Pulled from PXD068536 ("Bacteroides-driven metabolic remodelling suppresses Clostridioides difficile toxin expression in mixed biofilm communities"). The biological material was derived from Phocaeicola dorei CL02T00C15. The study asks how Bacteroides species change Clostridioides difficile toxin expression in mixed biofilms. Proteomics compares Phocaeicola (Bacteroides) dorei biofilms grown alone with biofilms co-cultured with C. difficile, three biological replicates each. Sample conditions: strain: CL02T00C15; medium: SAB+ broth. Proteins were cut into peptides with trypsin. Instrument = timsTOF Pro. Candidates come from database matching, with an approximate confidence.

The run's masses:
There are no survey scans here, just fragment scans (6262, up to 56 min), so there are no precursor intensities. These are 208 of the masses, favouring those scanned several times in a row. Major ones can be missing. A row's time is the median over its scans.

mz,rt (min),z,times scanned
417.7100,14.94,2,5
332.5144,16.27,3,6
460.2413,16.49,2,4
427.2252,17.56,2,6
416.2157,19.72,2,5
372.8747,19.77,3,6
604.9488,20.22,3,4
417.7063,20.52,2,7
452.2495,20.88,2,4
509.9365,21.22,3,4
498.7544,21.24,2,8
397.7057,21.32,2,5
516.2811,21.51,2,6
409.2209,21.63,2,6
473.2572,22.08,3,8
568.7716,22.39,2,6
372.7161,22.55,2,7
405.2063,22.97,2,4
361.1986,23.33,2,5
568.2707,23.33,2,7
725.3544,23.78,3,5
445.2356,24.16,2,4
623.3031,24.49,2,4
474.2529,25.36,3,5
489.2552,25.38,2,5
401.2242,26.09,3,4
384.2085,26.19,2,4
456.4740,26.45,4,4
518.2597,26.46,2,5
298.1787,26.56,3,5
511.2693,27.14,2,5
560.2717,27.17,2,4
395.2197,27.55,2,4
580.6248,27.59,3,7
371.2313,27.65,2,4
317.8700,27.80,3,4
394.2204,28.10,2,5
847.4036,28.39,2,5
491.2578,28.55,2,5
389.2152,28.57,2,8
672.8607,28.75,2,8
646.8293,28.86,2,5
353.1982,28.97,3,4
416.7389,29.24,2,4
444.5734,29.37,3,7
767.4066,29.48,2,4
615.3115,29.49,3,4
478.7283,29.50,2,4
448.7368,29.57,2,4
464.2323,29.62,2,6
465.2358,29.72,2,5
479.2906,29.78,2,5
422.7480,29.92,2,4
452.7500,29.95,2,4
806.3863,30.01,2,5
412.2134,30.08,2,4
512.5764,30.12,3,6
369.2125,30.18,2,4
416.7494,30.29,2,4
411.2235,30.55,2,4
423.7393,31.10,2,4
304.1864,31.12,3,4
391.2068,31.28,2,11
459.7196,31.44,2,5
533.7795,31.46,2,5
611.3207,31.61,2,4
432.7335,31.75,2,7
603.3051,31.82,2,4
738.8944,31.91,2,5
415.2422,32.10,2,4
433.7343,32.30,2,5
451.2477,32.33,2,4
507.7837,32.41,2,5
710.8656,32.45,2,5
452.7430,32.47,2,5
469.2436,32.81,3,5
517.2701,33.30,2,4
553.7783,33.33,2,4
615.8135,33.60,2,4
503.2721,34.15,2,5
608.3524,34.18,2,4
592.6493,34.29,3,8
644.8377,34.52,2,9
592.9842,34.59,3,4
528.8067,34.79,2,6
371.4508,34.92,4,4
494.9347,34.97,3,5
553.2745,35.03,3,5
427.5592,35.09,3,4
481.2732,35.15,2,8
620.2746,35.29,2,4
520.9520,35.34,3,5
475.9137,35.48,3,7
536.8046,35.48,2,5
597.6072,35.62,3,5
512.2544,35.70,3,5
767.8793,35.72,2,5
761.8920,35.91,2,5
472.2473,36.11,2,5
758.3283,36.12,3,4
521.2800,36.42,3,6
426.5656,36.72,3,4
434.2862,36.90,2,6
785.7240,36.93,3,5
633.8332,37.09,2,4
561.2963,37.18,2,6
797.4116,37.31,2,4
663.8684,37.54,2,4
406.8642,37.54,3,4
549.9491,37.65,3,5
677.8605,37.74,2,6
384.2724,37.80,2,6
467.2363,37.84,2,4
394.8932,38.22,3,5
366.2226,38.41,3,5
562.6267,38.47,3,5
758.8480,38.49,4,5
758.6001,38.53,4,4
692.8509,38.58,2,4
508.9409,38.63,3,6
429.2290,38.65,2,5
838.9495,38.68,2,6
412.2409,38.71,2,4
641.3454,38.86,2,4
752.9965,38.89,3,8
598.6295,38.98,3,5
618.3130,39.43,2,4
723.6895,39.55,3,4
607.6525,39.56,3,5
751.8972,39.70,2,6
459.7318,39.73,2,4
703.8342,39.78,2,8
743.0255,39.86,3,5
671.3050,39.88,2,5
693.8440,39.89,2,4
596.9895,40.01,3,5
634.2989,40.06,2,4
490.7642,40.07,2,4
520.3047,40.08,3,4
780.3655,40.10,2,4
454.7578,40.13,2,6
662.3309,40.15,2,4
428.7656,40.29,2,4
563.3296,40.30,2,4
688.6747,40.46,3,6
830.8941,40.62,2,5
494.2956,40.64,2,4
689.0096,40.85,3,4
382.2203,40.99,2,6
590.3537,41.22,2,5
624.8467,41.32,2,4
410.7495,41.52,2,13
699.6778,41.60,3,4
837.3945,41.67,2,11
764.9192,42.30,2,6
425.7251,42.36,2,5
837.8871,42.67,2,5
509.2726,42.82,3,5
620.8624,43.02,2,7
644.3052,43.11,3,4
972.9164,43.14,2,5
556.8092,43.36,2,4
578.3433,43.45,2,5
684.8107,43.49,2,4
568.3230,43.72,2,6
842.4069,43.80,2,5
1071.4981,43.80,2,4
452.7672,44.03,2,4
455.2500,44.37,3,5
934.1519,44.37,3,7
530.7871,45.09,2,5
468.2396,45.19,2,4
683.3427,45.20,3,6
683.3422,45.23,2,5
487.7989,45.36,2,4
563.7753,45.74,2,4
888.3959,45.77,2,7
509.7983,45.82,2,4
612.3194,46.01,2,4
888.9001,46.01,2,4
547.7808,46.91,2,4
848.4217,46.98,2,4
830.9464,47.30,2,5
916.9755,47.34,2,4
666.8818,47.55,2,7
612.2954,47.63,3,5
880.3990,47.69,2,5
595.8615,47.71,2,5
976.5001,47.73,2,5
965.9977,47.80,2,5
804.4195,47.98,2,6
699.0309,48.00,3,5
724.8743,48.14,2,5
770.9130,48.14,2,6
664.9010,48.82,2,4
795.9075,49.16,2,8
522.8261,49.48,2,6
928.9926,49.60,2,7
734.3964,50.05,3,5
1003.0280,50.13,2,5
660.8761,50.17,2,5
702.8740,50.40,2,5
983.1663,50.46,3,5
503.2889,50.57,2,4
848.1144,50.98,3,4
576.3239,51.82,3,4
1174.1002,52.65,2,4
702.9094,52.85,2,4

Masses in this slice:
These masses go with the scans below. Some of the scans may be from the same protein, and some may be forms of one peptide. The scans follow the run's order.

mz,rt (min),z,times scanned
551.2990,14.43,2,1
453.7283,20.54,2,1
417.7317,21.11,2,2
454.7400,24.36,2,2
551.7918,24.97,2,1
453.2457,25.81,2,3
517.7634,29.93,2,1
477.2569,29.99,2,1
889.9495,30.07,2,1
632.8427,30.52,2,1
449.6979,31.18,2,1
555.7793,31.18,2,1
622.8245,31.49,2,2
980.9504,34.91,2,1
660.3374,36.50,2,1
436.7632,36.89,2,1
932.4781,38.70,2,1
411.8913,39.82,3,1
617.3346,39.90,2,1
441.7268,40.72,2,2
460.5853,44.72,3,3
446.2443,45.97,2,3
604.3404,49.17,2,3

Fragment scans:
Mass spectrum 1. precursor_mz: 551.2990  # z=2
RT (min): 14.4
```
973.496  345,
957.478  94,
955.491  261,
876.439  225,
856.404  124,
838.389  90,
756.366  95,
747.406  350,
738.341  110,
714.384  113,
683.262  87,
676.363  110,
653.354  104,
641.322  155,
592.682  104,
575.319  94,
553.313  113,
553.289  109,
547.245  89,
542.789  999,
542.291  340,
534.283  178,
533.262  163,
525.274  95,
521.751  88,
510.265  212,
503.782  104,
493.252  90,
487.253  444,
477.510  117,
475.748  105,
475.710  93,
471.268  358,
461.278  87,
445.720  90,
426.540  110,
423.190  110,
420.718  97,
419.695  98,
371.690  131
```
Peak annotations: 461.278 y4, 575.319 y5 +N, 676.363 y6 +T, 747.406 y7 +A, 876.439 y8 +E, 973.496 y9 +P, 487.253 y9(2+), 641.322 b6, 856.404 b8 +NT, 955.491 b9 +V, 510.265 b5-17, 738.341 b7-17, 838.389 b8-18, 542.291 prec-18(2+), 542.789 prec-17(2+)
Candidates, best first:
#1 KPEATNNTVK [very high]
Source protein: Tricorn protease homolog (DWW04_03340, A0A412ZIV9)

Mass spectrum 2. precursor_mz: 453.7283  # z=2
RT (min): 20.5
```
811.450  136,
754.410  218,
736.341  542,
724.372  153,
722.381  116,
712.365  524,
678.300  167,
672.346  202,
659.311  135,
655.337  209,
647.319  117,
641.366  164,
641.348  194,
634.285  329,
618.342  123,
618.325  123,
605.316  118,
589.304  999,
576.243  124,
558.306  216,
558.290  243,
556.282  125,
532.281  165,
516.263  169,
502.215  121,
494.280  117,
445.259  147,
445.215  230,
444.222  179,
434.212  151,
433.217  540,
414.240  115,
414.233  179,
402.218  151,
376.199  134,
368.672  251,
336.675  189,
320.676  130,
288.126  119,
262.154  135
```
Peak annotations: 376.199 y3 +SNR, 433.217 y4 +G, 532.281 y5 +V, 589.304 y6 +G, 736.341 y7 +M[+15.9949], 368.672 y7(2+), 672.346 y7-64, 336.675 y7-64(2+), 445.215 prec-17(2+)
Candidates, best first:
#1 GIM[+15.9949]GVGSNR [very high]
Source protein: Phospho-sugar mutase (FSA04_18895, A0A5C6KV42)

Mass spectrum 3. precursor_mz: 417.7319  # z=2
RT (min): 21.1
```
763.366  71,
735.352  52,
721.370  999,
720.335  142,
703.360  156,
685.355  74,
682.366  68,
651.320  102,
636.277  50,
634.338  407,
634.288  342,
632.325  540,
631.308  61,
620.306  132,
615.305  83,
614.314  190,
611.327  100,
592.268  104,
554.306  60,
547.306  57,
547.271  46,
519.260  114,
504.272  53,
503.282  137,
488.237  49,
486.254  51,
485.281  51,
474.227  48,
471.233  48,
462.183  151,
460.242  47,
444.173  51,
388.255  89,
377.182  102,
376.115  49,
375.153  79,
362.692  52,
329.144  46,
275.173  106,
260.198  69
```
Peak annotations: 260.198 y2 +IK, 547.306 y5 +ATD, 634.338 y6 +S, 721.370 y7 +S, 460.242 b5, 703.360 y7-18, 375.153 internal SATD
Candidates, best first:
#1 ISSATDIK [very high]
Source protein: Phospho-sugar mutase (FSA04_18895, A0A5C6KV42)

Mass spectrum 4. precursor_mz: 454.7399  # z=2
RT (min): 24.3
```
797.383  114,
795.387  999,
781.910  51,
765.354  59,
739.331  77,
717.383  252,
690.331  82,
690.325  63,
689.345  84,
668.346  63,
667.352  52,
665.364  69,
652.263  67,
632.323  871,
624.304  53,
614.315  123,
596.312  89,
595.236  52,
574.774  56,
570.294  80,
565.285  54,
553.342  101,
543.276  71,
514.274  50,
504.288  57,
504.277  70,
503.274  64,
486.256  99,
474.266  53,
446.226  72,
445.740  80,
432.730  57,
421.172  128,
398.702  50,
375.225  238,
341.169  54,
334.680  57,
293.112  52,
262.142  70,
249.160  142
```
Peak annotations: 262.142 y2 +DK, 375.225 y3 +I, 503.274 y4 +Q, 632.323 y5 +E, 795.387 y6 +Y, 486.256 y4-17, 614.315 y5-18, 249.160 a2, 445.740 prec-18(2+), 446.226 prec-17(2+), 293.112 internal YE, 421.172 internal YEQ
Candidates, best first:
#1 IYEQIDK [very high]
Source protein: RagB/SusD family nutrient uptake outer membrane protein (E1I98_22265, A0A4R4GBG2)

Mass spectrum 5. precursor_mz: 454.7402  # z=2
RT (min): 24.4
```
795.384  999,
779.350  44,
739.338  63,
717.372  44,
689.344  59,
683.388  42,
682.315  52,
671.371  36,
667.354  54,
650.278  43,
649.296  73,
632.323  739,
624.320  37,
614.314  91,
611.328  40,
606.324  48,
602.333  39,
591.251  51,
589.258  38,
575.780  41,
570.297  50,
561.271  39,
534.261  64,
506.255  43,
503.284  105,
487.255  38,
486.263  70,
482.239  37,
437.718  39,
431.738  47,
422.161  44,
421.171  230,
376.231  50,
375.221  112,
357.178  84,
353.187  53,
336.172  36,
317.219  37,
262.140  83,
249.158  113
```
Same precursor as scan 4 and at about the same time. Recurring here: scan 4's y2, y3, y4, y5 and y6.
Peak annotations: 262.140 y2 +DK, 375.221 y3 +I, 503.284 y4 +Q, 632.323 y5 +E, 795.384 y6 +Y, 534.261 b4, 486.263 y4-17, 614.314 y5-18, 249.158 a2, 357.178 internal QID, 421.171 internal YEQ
Candidates, best first:
#1 IYEQIDK [very high]
Source protein: RagB/SusD family nutrient uptake outer membrane protein (E1I98_22265, A0A4R4GBG2)

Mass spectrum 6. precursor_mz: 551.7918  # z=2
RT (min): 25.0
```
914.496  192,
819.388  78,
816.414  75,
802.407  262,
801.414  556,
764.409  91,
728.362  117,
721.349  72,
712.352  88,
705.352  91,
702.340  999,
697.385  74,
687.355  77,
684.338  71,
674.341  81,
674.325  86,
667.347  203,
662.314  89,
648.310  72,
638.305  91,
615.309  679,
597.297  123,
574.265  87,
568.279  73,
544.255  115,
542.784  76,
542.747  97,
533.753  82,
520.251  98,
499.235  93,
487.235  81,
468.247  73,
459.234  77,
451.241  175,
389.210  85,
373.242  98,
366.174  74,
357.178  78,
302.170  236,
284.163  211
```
Peak annotations: 389.210 y4, 615.309 y6 +PE, 702.340 y7 +S, 801.414 y8 +V, 914.496 y9 +L, 302.170 b3 +TSL, 597.297 y6-18, 684.338 y7-18, 284.163 b3-18, 542.784 prec-18(2+)
Candidates, best first:
#1 TSLVSPEGANK [very high]
Source protein: Beta-galactosidase (CE91St7_45450, A0AA37KMN6)

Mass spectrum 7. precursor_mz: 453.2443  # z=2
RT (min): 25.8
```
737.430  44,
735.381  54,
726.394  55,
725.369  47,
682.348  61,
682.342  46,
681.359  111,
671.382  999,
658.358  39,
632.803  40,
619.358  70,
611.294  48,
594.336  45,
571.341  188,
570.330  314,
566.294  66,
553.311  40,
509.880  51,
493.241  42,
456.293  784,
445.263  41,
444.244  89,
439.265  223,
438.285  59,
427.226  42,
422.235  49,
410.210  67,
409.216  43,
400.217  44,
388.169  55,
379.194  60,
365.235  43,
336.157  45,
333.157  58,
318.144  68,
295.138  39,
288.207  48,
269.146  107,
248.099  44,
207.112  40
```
Peak annotations: 288.207 y2 +LR, 456.293 y4 +PA, 570.330 y5 +N, 671.382 y6 +T, 336.157 b3 +AYT, 438.285 y4-18, 439.265 y4-17, 553.311 y5-17, 409.216 y7-17(2+), 318.144 b3-18, 207.112 a2, 444.244 prec-18(2+)
Candidates, best first:
#1 AYTNPALR [very high]
Source protein: RagB/SusD family nutrient uptake outer membrane protein (E1I98_22265, A0A4R4GBG2)

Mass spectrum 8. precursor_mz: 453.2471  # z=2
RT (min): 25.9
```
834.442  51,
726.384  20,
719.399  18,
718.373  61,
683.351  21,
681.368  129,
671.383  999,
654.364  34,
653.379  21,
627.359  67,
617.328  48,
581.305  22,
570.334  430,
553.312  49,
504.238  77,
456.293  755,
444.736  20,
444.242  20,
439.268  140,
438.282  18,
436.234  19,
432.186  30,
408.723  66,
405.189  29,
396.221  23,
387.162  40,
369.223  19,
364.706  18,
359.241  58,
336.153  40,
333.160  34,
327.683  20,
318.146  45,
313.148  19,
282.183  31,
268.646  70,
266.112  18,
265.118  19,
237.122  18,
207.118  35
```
The same precursor as scan 7 and at about the same time. Shared peaks include that scan's b3, y4, y5 and y6.
Peak annotations: 359.241 y3 +ALR, 456.293 y4 +P, 570.334 y5 +N, 671.383 y6 +T, 834.442 y7 +Y, 336.153 b3 +AYT, 438.282 y4-18, 439.268 y4-17, 553.312 y5-17, 653.379 y6-18, 654.364 y6-17, 327.683 y6-17(2+), 408.723 y7-18(2+), 318.146 b3-18, 432.186 b4-18, 444.242 prec-18(2+), 444.736 prec-17(2+), 237.122 internal YT-28, 265.118 internal YT, 282.183 internal PAL, 313.148 internal TNP, 396.221 internal NPAL
Candidates, best first:
#1 AYTNPALR [very high]
Source protein: RagB/SusD family nutrient uptake outer membrane protein (E1I98_22265, A0A4R4GBG2)

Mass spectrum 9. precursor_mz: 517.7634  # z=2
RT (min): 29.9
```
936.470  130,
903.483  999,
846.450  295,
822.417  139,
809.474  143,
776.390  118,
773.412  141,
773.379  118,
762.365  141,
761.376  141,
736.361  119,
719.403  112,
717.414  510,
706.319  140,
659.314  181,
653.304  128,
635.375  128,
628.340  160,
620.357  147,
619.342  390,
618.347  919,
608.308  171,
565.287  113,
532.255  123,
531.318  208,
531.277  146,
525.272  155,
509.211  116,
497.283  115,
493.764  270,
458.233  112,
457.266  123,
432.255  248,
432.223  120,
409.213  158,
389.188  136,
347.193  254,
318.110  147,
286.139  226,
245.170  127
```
Peak annotations: 347.193 y3 +AEK, 531.318 y5 +AL, 618.347 y6 +S, 717.414 y7 +V, 846.450 y8 +E, 903.483 y9 +G, 318.110 b3 +MGE, 286.139 internal GEV
Candidates, best first:
#1 MGEVSALAEK [very high]
Source protein: Enoyl-[acyl-carrier-protein] reductase [NADH] (CE91St7_23240, A0A076ISS5)

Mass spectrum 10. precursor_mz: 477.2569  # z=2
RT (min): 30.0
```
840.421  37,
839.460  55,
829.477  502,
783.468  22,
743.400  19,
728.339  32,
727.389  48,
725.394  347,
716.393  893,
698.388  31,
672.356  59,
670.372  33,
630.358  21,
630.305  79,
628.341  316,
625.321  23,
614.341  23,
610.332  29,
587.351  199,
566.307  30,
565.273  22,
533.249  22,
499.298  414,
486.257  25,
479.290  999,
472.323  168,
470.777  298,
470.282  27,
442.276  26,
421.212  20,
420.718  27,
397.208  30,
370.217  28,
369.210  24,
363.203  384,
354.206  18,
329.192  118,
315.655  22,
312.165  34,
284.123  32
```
Peak annotations: 329.192 y3 +PGR, 442.276 y4 +L, 499.298 y5 +G, 628.341 y6 +E, 725.394 y7 +P, 363.203 y7(2+), 840.421 y8 +D, 420.718 y8(2+), 625.321 b6, 312.165 y3-17, 610.332 y6-18, 284.123 internal PEG, 397.208 internal PEGL
Candidates, best first:
#1 IDPEGLPGR [very high]
Source protein: Tricorn protease homolog (DWW04_03340, A0A412ZIV9)

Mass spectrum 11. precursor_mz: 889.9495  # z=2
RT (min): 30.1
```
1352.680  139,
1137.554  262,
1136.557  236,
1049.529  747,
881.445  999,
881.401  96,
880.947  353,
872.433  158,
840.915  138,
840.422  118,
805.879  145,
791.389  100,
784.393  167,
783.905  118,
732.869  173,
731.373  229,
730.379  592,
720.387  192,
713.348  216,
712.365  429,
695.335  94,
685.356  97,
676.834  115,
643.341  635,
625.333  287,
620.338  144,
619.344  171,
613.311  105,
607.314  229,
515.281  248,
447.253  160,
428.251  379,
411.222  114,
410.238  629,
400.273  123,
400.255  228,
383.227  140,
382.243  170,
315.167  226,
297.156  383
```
Peak annotations: 447.253 y5, 619.344 y7 +TA, 720.387 y8 +T, 1049.529 y11 +PTM, 1136.557 y12 +S, 732.869 y15(2+) +ISQ, 840.422 y17(2+) +NT, 315.167 b3 +VNT, 428.251 b4 +I, 515.281 b5 +S, 643.341 b6 +Q, 730.379 b7 +S, 297.156 b3-18, 410.238 b4-18, 411.222 b4-17, 625.333 b6-18, 712.365 b7-18, 713.348 b7-17, 400.255 a4, 880.947 prec-18(2+), 881.445 prec-17(2+), 1137.554 y12 isotope
Candidates, best first:
#1 VNTISQSPTMTTAGSGVK [very high]
Source protein: Enoyl-[acyl-carrier-protein] reductase [NADH] (CE91St7_23240, A0A076ISS5)

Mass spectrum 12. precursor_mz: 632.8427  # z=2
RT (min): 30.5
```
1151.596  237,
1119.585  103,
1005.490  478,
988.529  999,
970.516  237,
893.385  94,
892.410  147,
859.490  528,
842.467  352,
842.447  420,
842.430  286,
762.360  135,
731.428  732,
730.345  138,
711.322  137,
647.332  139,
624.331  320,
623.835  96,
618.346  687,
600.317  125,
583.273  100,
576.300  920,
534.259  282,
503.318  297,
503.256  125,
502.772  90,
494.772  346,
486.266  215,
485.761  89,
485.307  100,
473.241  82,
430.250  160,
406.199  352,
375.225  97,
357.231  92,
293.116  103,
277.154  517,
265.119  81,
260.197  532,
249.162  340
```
Compared with scan 5, the neutral mass is about 356.21 Da heavier. Shared peaks include scan 5's b4. Moved by the same mass: scan 5's y2 to 618.346 (y5 here), y3 to 731.428 (y6 here), y4 to 859.490 (y7 here), y5 to 988.529 (y8 here), y6 to 1151.596 (y9 here).
Peak annotations: 260.197 y2 +LK, 375.225 y3 +D, 503.318 y4 +K, 618.346 y5 +D, 731.428 y6 +I, 859.490 y7 +Q, 430.250 y7(2+), 988.529 y8 +E, 494.772 y8(2+), 1151.596 y9 +Y, 576.300 y9(2+), 277.154 b2 +IY, 406.199 b3 +E, 534.259 b4 +Q, 647.332 b5 +I, 762.360 b6 +D, 1005.490 b8 +KD, 503.256 b8(2+), 485.307 y4-18, 842.467 y7-17, 970.516 y8-18, 485.761 y8-18(2+), 249.162 a2, 623.835 prec-18(2+), 624.331 prec-17(2+), 265.119 internal YE-28, 293.116 internal YE
Candidates, best first:
#1 IYEQIDKDLK [very high]
Source protein: RagB/SusD family nutrient uptake outer membrane protein (E1I98_22265, A0A4R4GBG2)

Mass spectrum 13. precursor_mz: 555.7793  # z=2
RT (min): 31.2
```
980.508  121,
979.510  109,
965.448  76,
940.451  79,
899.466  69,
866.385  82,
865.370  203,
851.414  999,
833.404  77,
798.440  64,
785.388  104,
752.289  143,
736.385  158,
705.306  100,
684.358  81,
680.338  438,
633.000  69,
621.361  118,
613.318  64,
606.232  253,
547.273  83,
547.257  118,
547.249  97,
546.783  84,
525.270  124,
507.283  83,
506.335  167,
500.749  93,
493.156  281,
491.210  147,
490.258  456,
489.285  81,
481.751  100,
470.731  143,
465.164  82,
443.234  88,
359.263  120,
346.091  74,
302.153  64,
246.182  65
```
Peak annotations: 246.182 y2 +VK, 359.263 y3 +I, 506.335 y4 +F, 621.361 y5 +D, 736.385 y6 +D, 851.414 y7 +D, 979.510 y8 +K, 490.258 y8(2+), 752.289 b6, 865.370 b7 +I, 833.404 y7-18, 481.751 y8-17(2+), 546.783 prec-18(2+), 547.273 prec-17(2+), 346.091 internal DDD, 491.210 internal DDFI, 493.156 internal DDDF, 980.508 y8 isotope
Candidates, best first:
#1 MKDDDFIVK [very high]
Source protein: Phospho-sugar mutase (FSA04_18895, A0A5C6KV42)

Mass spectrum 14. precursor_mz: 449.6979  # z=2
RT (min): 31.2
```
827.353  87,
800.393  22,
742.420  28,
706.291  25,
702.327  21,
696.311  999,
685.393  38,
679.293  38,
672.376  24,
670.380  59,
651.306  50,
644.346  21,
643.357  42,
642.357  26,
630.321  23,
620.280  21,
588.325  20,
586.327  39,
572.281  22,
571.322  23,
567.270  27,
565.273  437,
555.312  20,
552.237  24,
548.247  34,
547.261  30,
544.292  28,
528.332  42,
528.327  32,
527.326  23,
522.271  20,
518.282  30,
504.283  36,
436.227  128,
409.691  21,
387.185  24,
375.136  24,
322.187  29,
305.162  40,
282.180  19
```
Peak annotations: 322.187 y2 +FR, 436.227 y3 +N, 565.273 y4 +E, 696.311 y5 +M, 827.353 y6 +M, 305.162 y2-17, 547.261 y4-18, 548.247 y4-17, 679.293 y5-17, 375.136 internal MEN
Candidates, best first:
#1 AMMENFR [very high]
Source protein: Phospho-sugar mutase (FSA04_18895, A0A5C6KV42)

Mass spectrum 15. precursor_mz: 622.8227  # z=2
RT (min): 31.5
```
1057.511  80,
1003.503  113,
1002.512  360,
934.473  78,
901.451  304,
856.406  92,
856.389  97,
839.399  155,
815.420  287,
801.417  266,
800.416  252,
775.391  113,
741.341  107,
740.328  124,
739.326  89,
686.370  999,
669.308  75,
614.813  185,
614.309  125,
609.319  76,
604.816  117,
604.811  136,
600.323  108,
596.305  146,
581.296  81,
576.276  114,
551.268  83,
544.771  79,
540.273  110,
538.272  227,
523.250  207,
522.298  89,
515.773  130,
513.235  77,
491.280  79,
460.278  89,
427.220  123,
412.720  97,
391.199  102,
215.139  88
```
Peak annotations: 460.278 y4, 686.370 y6 +PE, 800.416 y7 +N, 1002.512 y9 +TT, 856.406 b8, 427.220 b4-18, 215.139 a2, 614.309 prec-17(2+), 614.813 prec-17(2+) isotope
Candidates, best first:
#1 ELTTNPEALEK [very high]
Source protein: Septum formation initiator family protein (CE91St7_25200, A0A076J1H5)

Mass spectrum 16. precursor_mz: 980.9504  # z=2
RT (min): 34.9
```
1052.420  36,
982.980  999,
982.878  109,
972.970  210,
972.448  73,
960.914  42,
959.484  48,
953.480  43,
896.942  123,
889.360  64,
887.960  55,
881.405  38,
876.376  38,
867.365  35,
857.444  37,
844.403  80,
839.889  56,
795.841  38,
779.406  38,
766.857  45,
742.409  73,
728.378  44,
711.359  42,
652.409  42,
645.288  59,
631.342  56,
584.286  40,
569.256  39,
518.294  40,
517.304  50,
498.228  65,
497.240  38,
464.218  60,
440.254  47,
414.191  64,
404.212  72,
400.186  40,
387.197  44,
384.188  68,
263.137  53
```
Peak annotations: 404.212 y4, 517.304 y5 +L, 742.409 y8 +PGA, 498.228 b5, 645.288 b6 +F, 953.480 y10-18, 972.448 prec-17(2+)
Candidates, best first:
#1 SPQGQFTEDDNPGALAEGK [high]
Source protein: RagB/SusD family nutrient uptake outer membrane protein (E1I98_22265, A0A4R4GBG2)

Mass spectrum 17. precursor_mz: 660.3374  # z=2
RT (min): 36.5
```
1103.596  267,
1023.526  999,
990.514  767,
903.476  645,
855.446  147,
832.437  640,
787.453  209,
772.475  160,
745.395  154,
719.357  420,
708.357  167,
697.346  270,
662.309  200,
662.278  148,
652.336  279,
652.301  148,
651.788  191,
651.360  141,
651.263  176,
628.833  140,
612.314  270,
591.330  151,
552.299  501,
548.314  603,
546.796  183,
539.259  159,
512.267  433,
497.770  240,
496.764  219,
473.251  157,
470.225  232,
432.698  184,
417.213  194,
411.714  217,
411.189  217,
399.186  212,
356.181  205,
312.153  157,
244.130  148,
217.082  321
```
Peak annotations: 719.357 y6, 832.437 y7 +L, 903.476 y8 +A, 990.514 y9 +S, 1103.596 y10 +I, 552.299 y10(2+), 217.082 b2 +SE, 312.153 b3-18, 399.186 b4-18, 470.225 b5-18, 697.346 b7-18
Candidates, best first:
#1 SEISALNSEIEK [high]
Source protein: Septum formation initiator family protein (CE91St7_25200, A0A076J1H5)

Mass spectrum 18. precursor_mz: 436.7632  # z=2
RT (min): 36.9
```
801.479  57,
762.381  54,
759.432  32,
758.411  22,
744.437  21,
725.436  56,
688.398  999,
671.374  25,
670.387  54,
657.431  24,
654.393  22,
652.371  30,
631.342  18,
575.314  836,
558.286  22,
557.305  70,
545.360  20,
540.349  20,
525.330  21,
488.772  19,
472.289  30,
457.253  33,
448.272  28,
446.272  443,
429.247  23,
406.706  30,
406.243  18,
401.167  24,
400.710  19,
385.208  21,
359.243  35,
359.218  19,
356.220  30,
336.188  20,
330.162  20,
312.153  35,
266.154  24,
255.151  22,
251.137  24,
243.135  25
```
Peak annotations: 359.243 y3 +IAR, 446.272 y4 +S, 575.314 y5 +E, 688.398 y6 +L, 801.479 y7 +L, 429.247 y4-17, 557.305 y5-18, 558.286 y5-17, 670.387 y6-18, 671.374 y6-17, 336.188 y6-17(2+), 243.135 internal LE, 356.220 internal LLE
Candidates, best first:
#1 ALLESIAR [very high]
Source protein: Enoyl-[acyl-carrier-protein] reductase [NADH] (CE91St7_23240, A0A076ISS5)

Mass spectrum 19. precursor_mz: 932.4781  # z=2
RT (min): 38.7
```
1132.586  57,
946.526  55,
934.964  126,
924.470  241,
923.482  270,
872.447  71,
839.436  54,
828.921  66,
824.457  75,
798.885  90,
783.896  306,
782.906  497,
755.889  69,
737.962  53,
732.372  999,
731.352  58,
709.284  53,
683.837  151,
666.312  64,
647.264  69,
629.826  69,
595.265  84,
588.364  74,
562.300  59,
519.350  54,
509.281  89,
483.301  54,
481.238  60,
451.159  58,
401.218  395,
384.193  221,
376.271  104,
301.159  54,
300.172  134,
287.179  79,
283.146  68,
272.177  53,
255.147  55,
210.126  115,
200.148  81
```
Peak annotations: 588.364 y5, 946.526 y8 +ETQ, 509.281 y9(2+) +A, 1132.586 y10 +D, 683.837 y12(2+) +AY, 782.906 y14(2+) +TP, 839.436 y15(2+) +L, 300.172 b2 +WL, 401.218 b3 +T, 732.372 b6 +PAY, 272.177 a2, 923.482 prec-18(2+), 647.264 internal PAYDAE
Candidates, best first:
#1 WLTPAYDAETQAEIKK [very high]
Source protein: Phospho-sugar mutase (FSA04_18895, A0A5C6KV42)

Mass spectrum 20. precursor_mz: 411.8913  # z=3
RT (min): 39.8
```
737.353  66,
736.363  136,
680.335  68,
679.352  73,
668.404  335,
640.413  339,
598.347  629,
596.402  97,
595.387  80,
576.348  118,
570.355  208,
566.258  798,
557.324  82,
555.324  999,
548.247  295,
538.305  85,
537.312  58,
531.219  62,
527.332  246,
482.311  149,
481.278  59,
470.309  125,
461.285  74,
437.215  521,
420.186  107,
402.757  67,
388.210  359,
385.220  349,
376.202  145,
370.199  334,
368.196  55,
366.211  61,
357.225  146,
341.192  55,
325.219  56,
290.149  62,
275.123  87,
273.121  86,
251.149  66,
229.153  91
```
Peak annotations: 290.149 y2 +DR, 437.215 y3 +F, 566.258 y4 +E, 679.352 y5 +L, 736.363 y6 +G, 385.220 b3 +RVE, 555.324 b5 +LG, 668.404 b6 +L, 273.121 y2-17, 420.186 y3-17, 548.247 y4-18, 275.123 y4-17(2+), 368.196 b3-17, 481.278 b4-17, 537.312 b5-18, 538.305 b5-17, 357.225 a3, 527.332 a5, 640.413 a6
Candidates, best first:
#1 RVELGLEFDR [very high]
Source protein: RagB/SusD family nutrient uptake outer membrane protein (E1I98_22265, A0A4R4GBG2)

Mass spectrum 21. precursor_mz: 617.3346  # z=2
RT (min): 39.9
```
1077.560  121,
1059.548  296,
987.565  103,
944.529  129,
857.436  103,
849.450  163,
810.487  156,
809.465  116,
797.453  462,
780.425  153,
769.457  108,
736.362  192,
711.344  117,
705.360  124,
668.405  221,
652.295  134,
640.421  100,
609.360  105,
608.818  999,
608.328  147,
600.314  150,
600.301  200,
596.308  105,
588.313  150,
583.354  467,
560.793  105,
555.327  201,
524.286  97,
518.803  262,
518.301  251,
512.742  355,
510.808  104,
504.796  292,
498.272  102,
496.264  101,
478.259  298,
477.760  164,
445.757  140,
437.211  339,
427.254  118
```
The same neutral mass as scan 20, in a different charge state and at about the same time. Shared peaks include that scan's b5, b6, y3 and y6.
Peak annotations: 437.211 y3 +FDR, 736.362 y6 +GLE, 849.450 y7 +L, 1077.560 y9 +VE, 555.327 b5, 668.405 b6 +L, 797.453 b7 +E, 944.529 b8 +F, 1059.548 b9 +D, 780.425 b7-17, 769.457 a7, 608.328 prec-18(2+), 608.818 prec-17(2+)
Candidates, best first:
#1 RVELGLEFDR [very high]
Source protein: RagB/SusD family nutrient uptake outer membrane protein (E1I98_22265, A0A4R4GBG2)

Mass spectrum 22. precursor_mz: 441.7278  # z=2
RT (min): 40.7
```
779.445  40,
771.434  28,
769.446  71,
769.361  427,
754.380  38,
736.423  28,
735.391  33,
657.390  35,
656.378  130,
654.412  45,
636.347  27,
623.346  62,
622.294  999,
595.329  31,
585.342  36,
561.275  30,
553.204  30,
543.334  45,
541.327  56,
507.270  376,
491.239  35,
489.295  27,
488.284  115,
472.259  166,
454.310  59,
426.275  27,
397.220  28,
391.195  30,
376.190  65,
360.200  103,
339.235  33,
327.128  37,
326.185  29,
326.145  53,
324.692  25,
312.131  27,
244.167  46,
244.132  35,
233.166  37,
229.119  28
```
Peak annotations: 360.200 y3 +ANR, 507.270 y4 +F, 622.294 y5 +D, 769.361 y6 +F, 376.190 b3 +LFD, 233.166 a2
Candidates, best first:
#1 LFDFANR [very high]
Source protein: Enoyl-[acyl-carrier-protein] reductase [NADH] (CE91St7_23240, A0A076ISS5)

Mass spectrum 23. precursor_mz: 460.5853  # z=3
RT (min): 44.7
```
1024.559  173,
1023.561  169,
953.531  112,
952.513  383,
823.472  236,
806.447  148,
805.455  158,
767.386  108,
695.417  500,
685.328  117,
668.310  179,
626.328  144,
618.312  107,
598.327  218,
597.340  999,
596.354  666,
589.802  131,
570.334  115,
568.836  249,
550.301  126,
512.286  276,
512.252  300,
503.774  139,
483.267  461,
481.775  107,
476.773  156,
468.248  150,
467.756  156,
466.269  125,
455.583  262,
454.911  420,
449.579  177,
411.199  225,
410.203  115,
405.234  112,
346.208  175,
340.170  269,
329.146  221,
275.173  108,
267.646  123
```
Peak annotations: 275.173 y3 +AGK, 346.208 y4 +A, 483.267 y5 +H, 596.354 y6 +L, 695.417 y7 +V, 823.472 y8 +Q, 952.513 y9 +E, 476.773 y9(2+), 1023.561 y10 +A, 512.286 y10(2+), 568.836 y11(2+) +I, 597.340 y12(2+) +G, 685.328 b6, 806.447 y8-17, 467.756 y9-18(2+), 468.248 y9-17(2+), 503.774 y10-17(2+), 668.310 b6-17, 767.386 b7-17, 454.911 prec-17(3+), 329.146 internal AEQ, 1024.559 y10 isotope
Candidates, best first:
#1 WGIAEQVLHAAGK [very high]
Source protein: RagB/SusD family nutrient uptake outer membrane protein (E1I98_22265, A0A4R4GBG2)

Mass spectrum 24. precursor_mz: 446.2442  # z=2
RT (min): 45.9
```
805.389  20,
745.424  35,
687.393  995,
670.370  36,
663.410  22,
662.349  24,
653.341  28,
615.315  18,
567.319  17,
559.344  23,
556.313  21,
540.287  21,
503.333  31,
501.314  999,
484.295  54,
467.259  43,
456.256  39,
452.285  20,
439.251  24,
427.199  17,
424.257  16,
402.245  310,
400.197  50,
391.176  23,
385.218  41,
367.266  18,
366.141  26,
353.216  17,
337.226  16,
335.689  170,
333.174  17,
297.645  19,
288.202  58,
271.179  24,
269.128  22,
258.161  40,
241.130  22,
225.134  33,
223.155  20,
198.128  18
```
Peak annotations: 288.202 y2 +IR, 402.245 y3 +N, 501.314 y4 +V, 687.393 y5 +W, 391.176 b3 +GFW, 271.179 y2-17, 385.218 y3-17, 670.370 y5-17, 335.689 y5-17(2+), 400.197 internal WVN
Candidates, best first:
#1 GFWVNIR [very high]
Source protein: RagB/SusD family nutrient uptake outer membrane protein (E1I98_22265, A0A4R4GBG2)

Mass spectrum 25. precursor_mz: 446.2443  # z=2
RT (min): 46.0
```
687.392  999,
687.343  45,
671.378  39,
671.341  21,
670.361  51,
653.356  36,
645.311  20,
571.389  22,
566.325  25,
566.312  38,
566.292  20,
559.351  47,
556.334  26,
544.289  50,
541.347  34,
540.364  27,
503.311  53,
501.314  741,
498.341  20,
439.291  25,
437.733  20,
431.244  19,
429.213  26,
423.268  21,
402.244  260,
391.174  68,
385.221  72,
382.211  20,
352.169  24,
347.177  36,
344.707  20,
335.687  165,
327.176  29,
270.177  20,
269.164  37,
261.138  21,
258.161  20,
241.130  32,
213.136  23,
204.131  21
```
Same precursor as scan 24 and at about the same time. The peaks in common include scan 24's b3, y3, y4 and y5.
Peak annotations: 402.244 y3 +NIR, 501.314 y4 +V, 687.392 y5 +W, 391.174 b3 +GFW, 385.221 y3-17, 670.361 y5-17, 335.687 y5-17(2+), 437.733 prec-17(2+)
Candidates, best first:
#1 GFWVNIR [high]
Source protein: RagB/SusD family nutrient uptake outer membrane protein (E1I98_22265, A0A4R4GBG2)

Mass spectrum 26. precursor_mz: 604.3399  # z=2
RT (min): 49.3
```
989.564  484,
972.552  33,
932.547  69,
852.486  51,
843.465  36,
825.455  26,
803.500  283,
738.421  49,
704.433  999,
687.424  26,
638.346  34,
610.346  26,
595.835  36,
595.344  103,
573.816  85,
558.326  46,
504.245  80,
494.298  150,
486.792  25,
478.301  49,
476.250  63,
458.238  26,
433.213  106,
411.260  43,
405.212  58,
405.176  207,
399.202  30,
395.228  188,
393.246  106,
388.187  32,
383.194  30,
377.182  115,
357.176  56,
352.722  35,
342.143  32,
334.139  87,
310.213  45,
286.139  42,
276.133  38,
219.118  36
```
Peak annotations: 395.228 y3 +TFK, 494.298 y4 +V, 704.433 y6 +PL, 352.722 y6(2+), 803.500 y7 +V, 932.547 y8 +E, 989.564 y9 +G, 276.133 b3 +AFG, 405.176 b4 +E, 504.245 b5 +V, 393.246 y7-18(2+), 377.182 a4, 476.250 a5, 286.139 internal GEV, 310.213 internal VPL, 334.139 internal FGE, 383.194 internal GEVP, 411.260 internal PLVT, 558.326 internal PLVTF
Candidates, best first:
#1 AFGEVPLVTFK [very high]
Source protein: RagB/SusD family nutrient uptake outer membrane protein (E1I98_22265, A0A4R4GBG2)

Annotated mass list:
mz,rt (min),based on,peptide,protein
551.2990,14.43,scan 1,KPEATNNTVK,Tricorn protease homolog (A0A412ZIV9)
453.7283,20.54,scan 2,GIM[+15.9949]GVGSNR,Phospho-sugar mutase (A0A5C6KV42)
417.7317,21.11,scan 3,ISSATDIK,Phospho-sugar mutase (A0A5C6KV42)
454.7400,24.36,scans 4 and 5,IYEQIDK,RagB/SusD family nutrient uptake outer membrane protein (A0A4R4GBG2)
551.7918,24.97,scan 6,TSLVSPEGANK,Beta-galactosidase (A0AA37KMN6)
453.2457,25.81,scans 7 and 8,AYTNPALR,RagB/SusD family nutrient uptake outer membrane protein (A0A4R4GBG2)
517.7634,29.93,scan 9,MGEVSALAEK,Enoyl-[acyl-carrier-protein] reductase [NADH] (A0A076ISS5)
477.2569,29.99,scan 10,IDPEGLPGR,Tricorn protease homolog (A0A412ZIV9)
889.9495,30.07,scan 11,VNTISQSPTMTTAGSGVK,Enoyl-[acyl-carrier-protein] reductase [NADH] (A0A076ISS5)
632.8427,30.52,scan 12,IYEQIDKDLK,RagB/SusD family nutrient uptake outer membrane protein (A0A4R4GBG2)
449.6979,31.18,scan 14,AMMENFR,Phospho-sugar mutase (A0A5C6KV42)
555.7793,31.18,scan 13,MKDDDFIVK,Phospho-sugar mutase (A0A5C6KV42)
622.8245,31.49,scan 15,ELTTNPEALEK,Septum formation initiator family protein (A0A076J1H5)
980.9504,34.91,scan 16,SPQGQFTEDDNPGALAEGK,RagB/SusD family nutrient uptake outer membrane protein (A0A4R4GBG2)
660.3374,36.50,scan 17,SEISALNSEIEK,Septum formation initiator family protein (A0A076J1H5)
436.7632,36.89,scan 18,ALLESIAR,Enoyl-[acyl-carrier-protein] reductase [NADH] (A0A076ISS5)
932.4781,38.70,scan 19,WLTPAYDAETQAEIKK,Phospho-sugar mutase (A0A5C6KV42)
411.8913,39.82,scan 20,RVELGLEFDR,RagB/SusD family nutrient uptake outer membrane protein (A0A4R4GBG2)
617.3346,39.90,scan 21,RVELGLEFDR,RagB/SusD family nutrient uptake outer membrane protein (A0A4R4GBG2)
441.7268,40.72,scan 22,LFDFANR,Enoyl-[acyl-carrier-protein] reductase [NADH] (A0A076ISS5)
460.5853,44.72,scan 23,WGIAEQVLHAAGK,RagB/SusD family nutrient uptake outer membrane protein (A0A4R4GBG2)
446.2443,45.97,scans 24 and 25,GFWVNIR,RagB/SusD family nutrient uptake outer membrane protein (A0A4R4GBG2)
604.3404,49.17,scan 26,AFGEVPLVTFK,RagB/SusD family nutrient uptake outer membrane protein (A0A4R4GBG2)

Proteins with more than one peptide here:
- Scans 1 and 10: 2 peptides of Tricorn protease homolog (DWW04_03340, A0A412ZIV9). These scans cover residues 560-578 of its 1074 residues.
- Scans 2, 3, 13, 14 and 19: 5 peptides of Phospho-sugar mutase (FSA04_18895, A0A5C6KV42). These scans cover residues 17-32, 59-67, 188-195, 350-358 and 476-482 of its 581 residues.
- Scans 4, 5, 7, 8, 12, 16, 20, 21, 23, 24, 25 and 26: 8 peptides of RagB/SusD family nutrient uptake outer membrane protein (E1I98_22265, A0A4R4GBG2). These scans cover residues 29-47, 157-167, 184-193, 365-372, 379-385, 448-457 and 464-476 of its 507 residues.
- Scans 9, 11, 18 and 22: 4 peptides of Enoyl-[acyl-carrier-protein] reductase [NADH] (CE91St7_23240, A0A076ISS5). These scans cover residues 48-57, 168-175, 189-206 and 211-217 of its 285 residues.
- Scans 15 and 17: 2 peptides of Septum formation initiator family protein (CE91St7_25200, A0A076J1H5). These scans cover residues 43-54 and 68-78 of its 98 residues.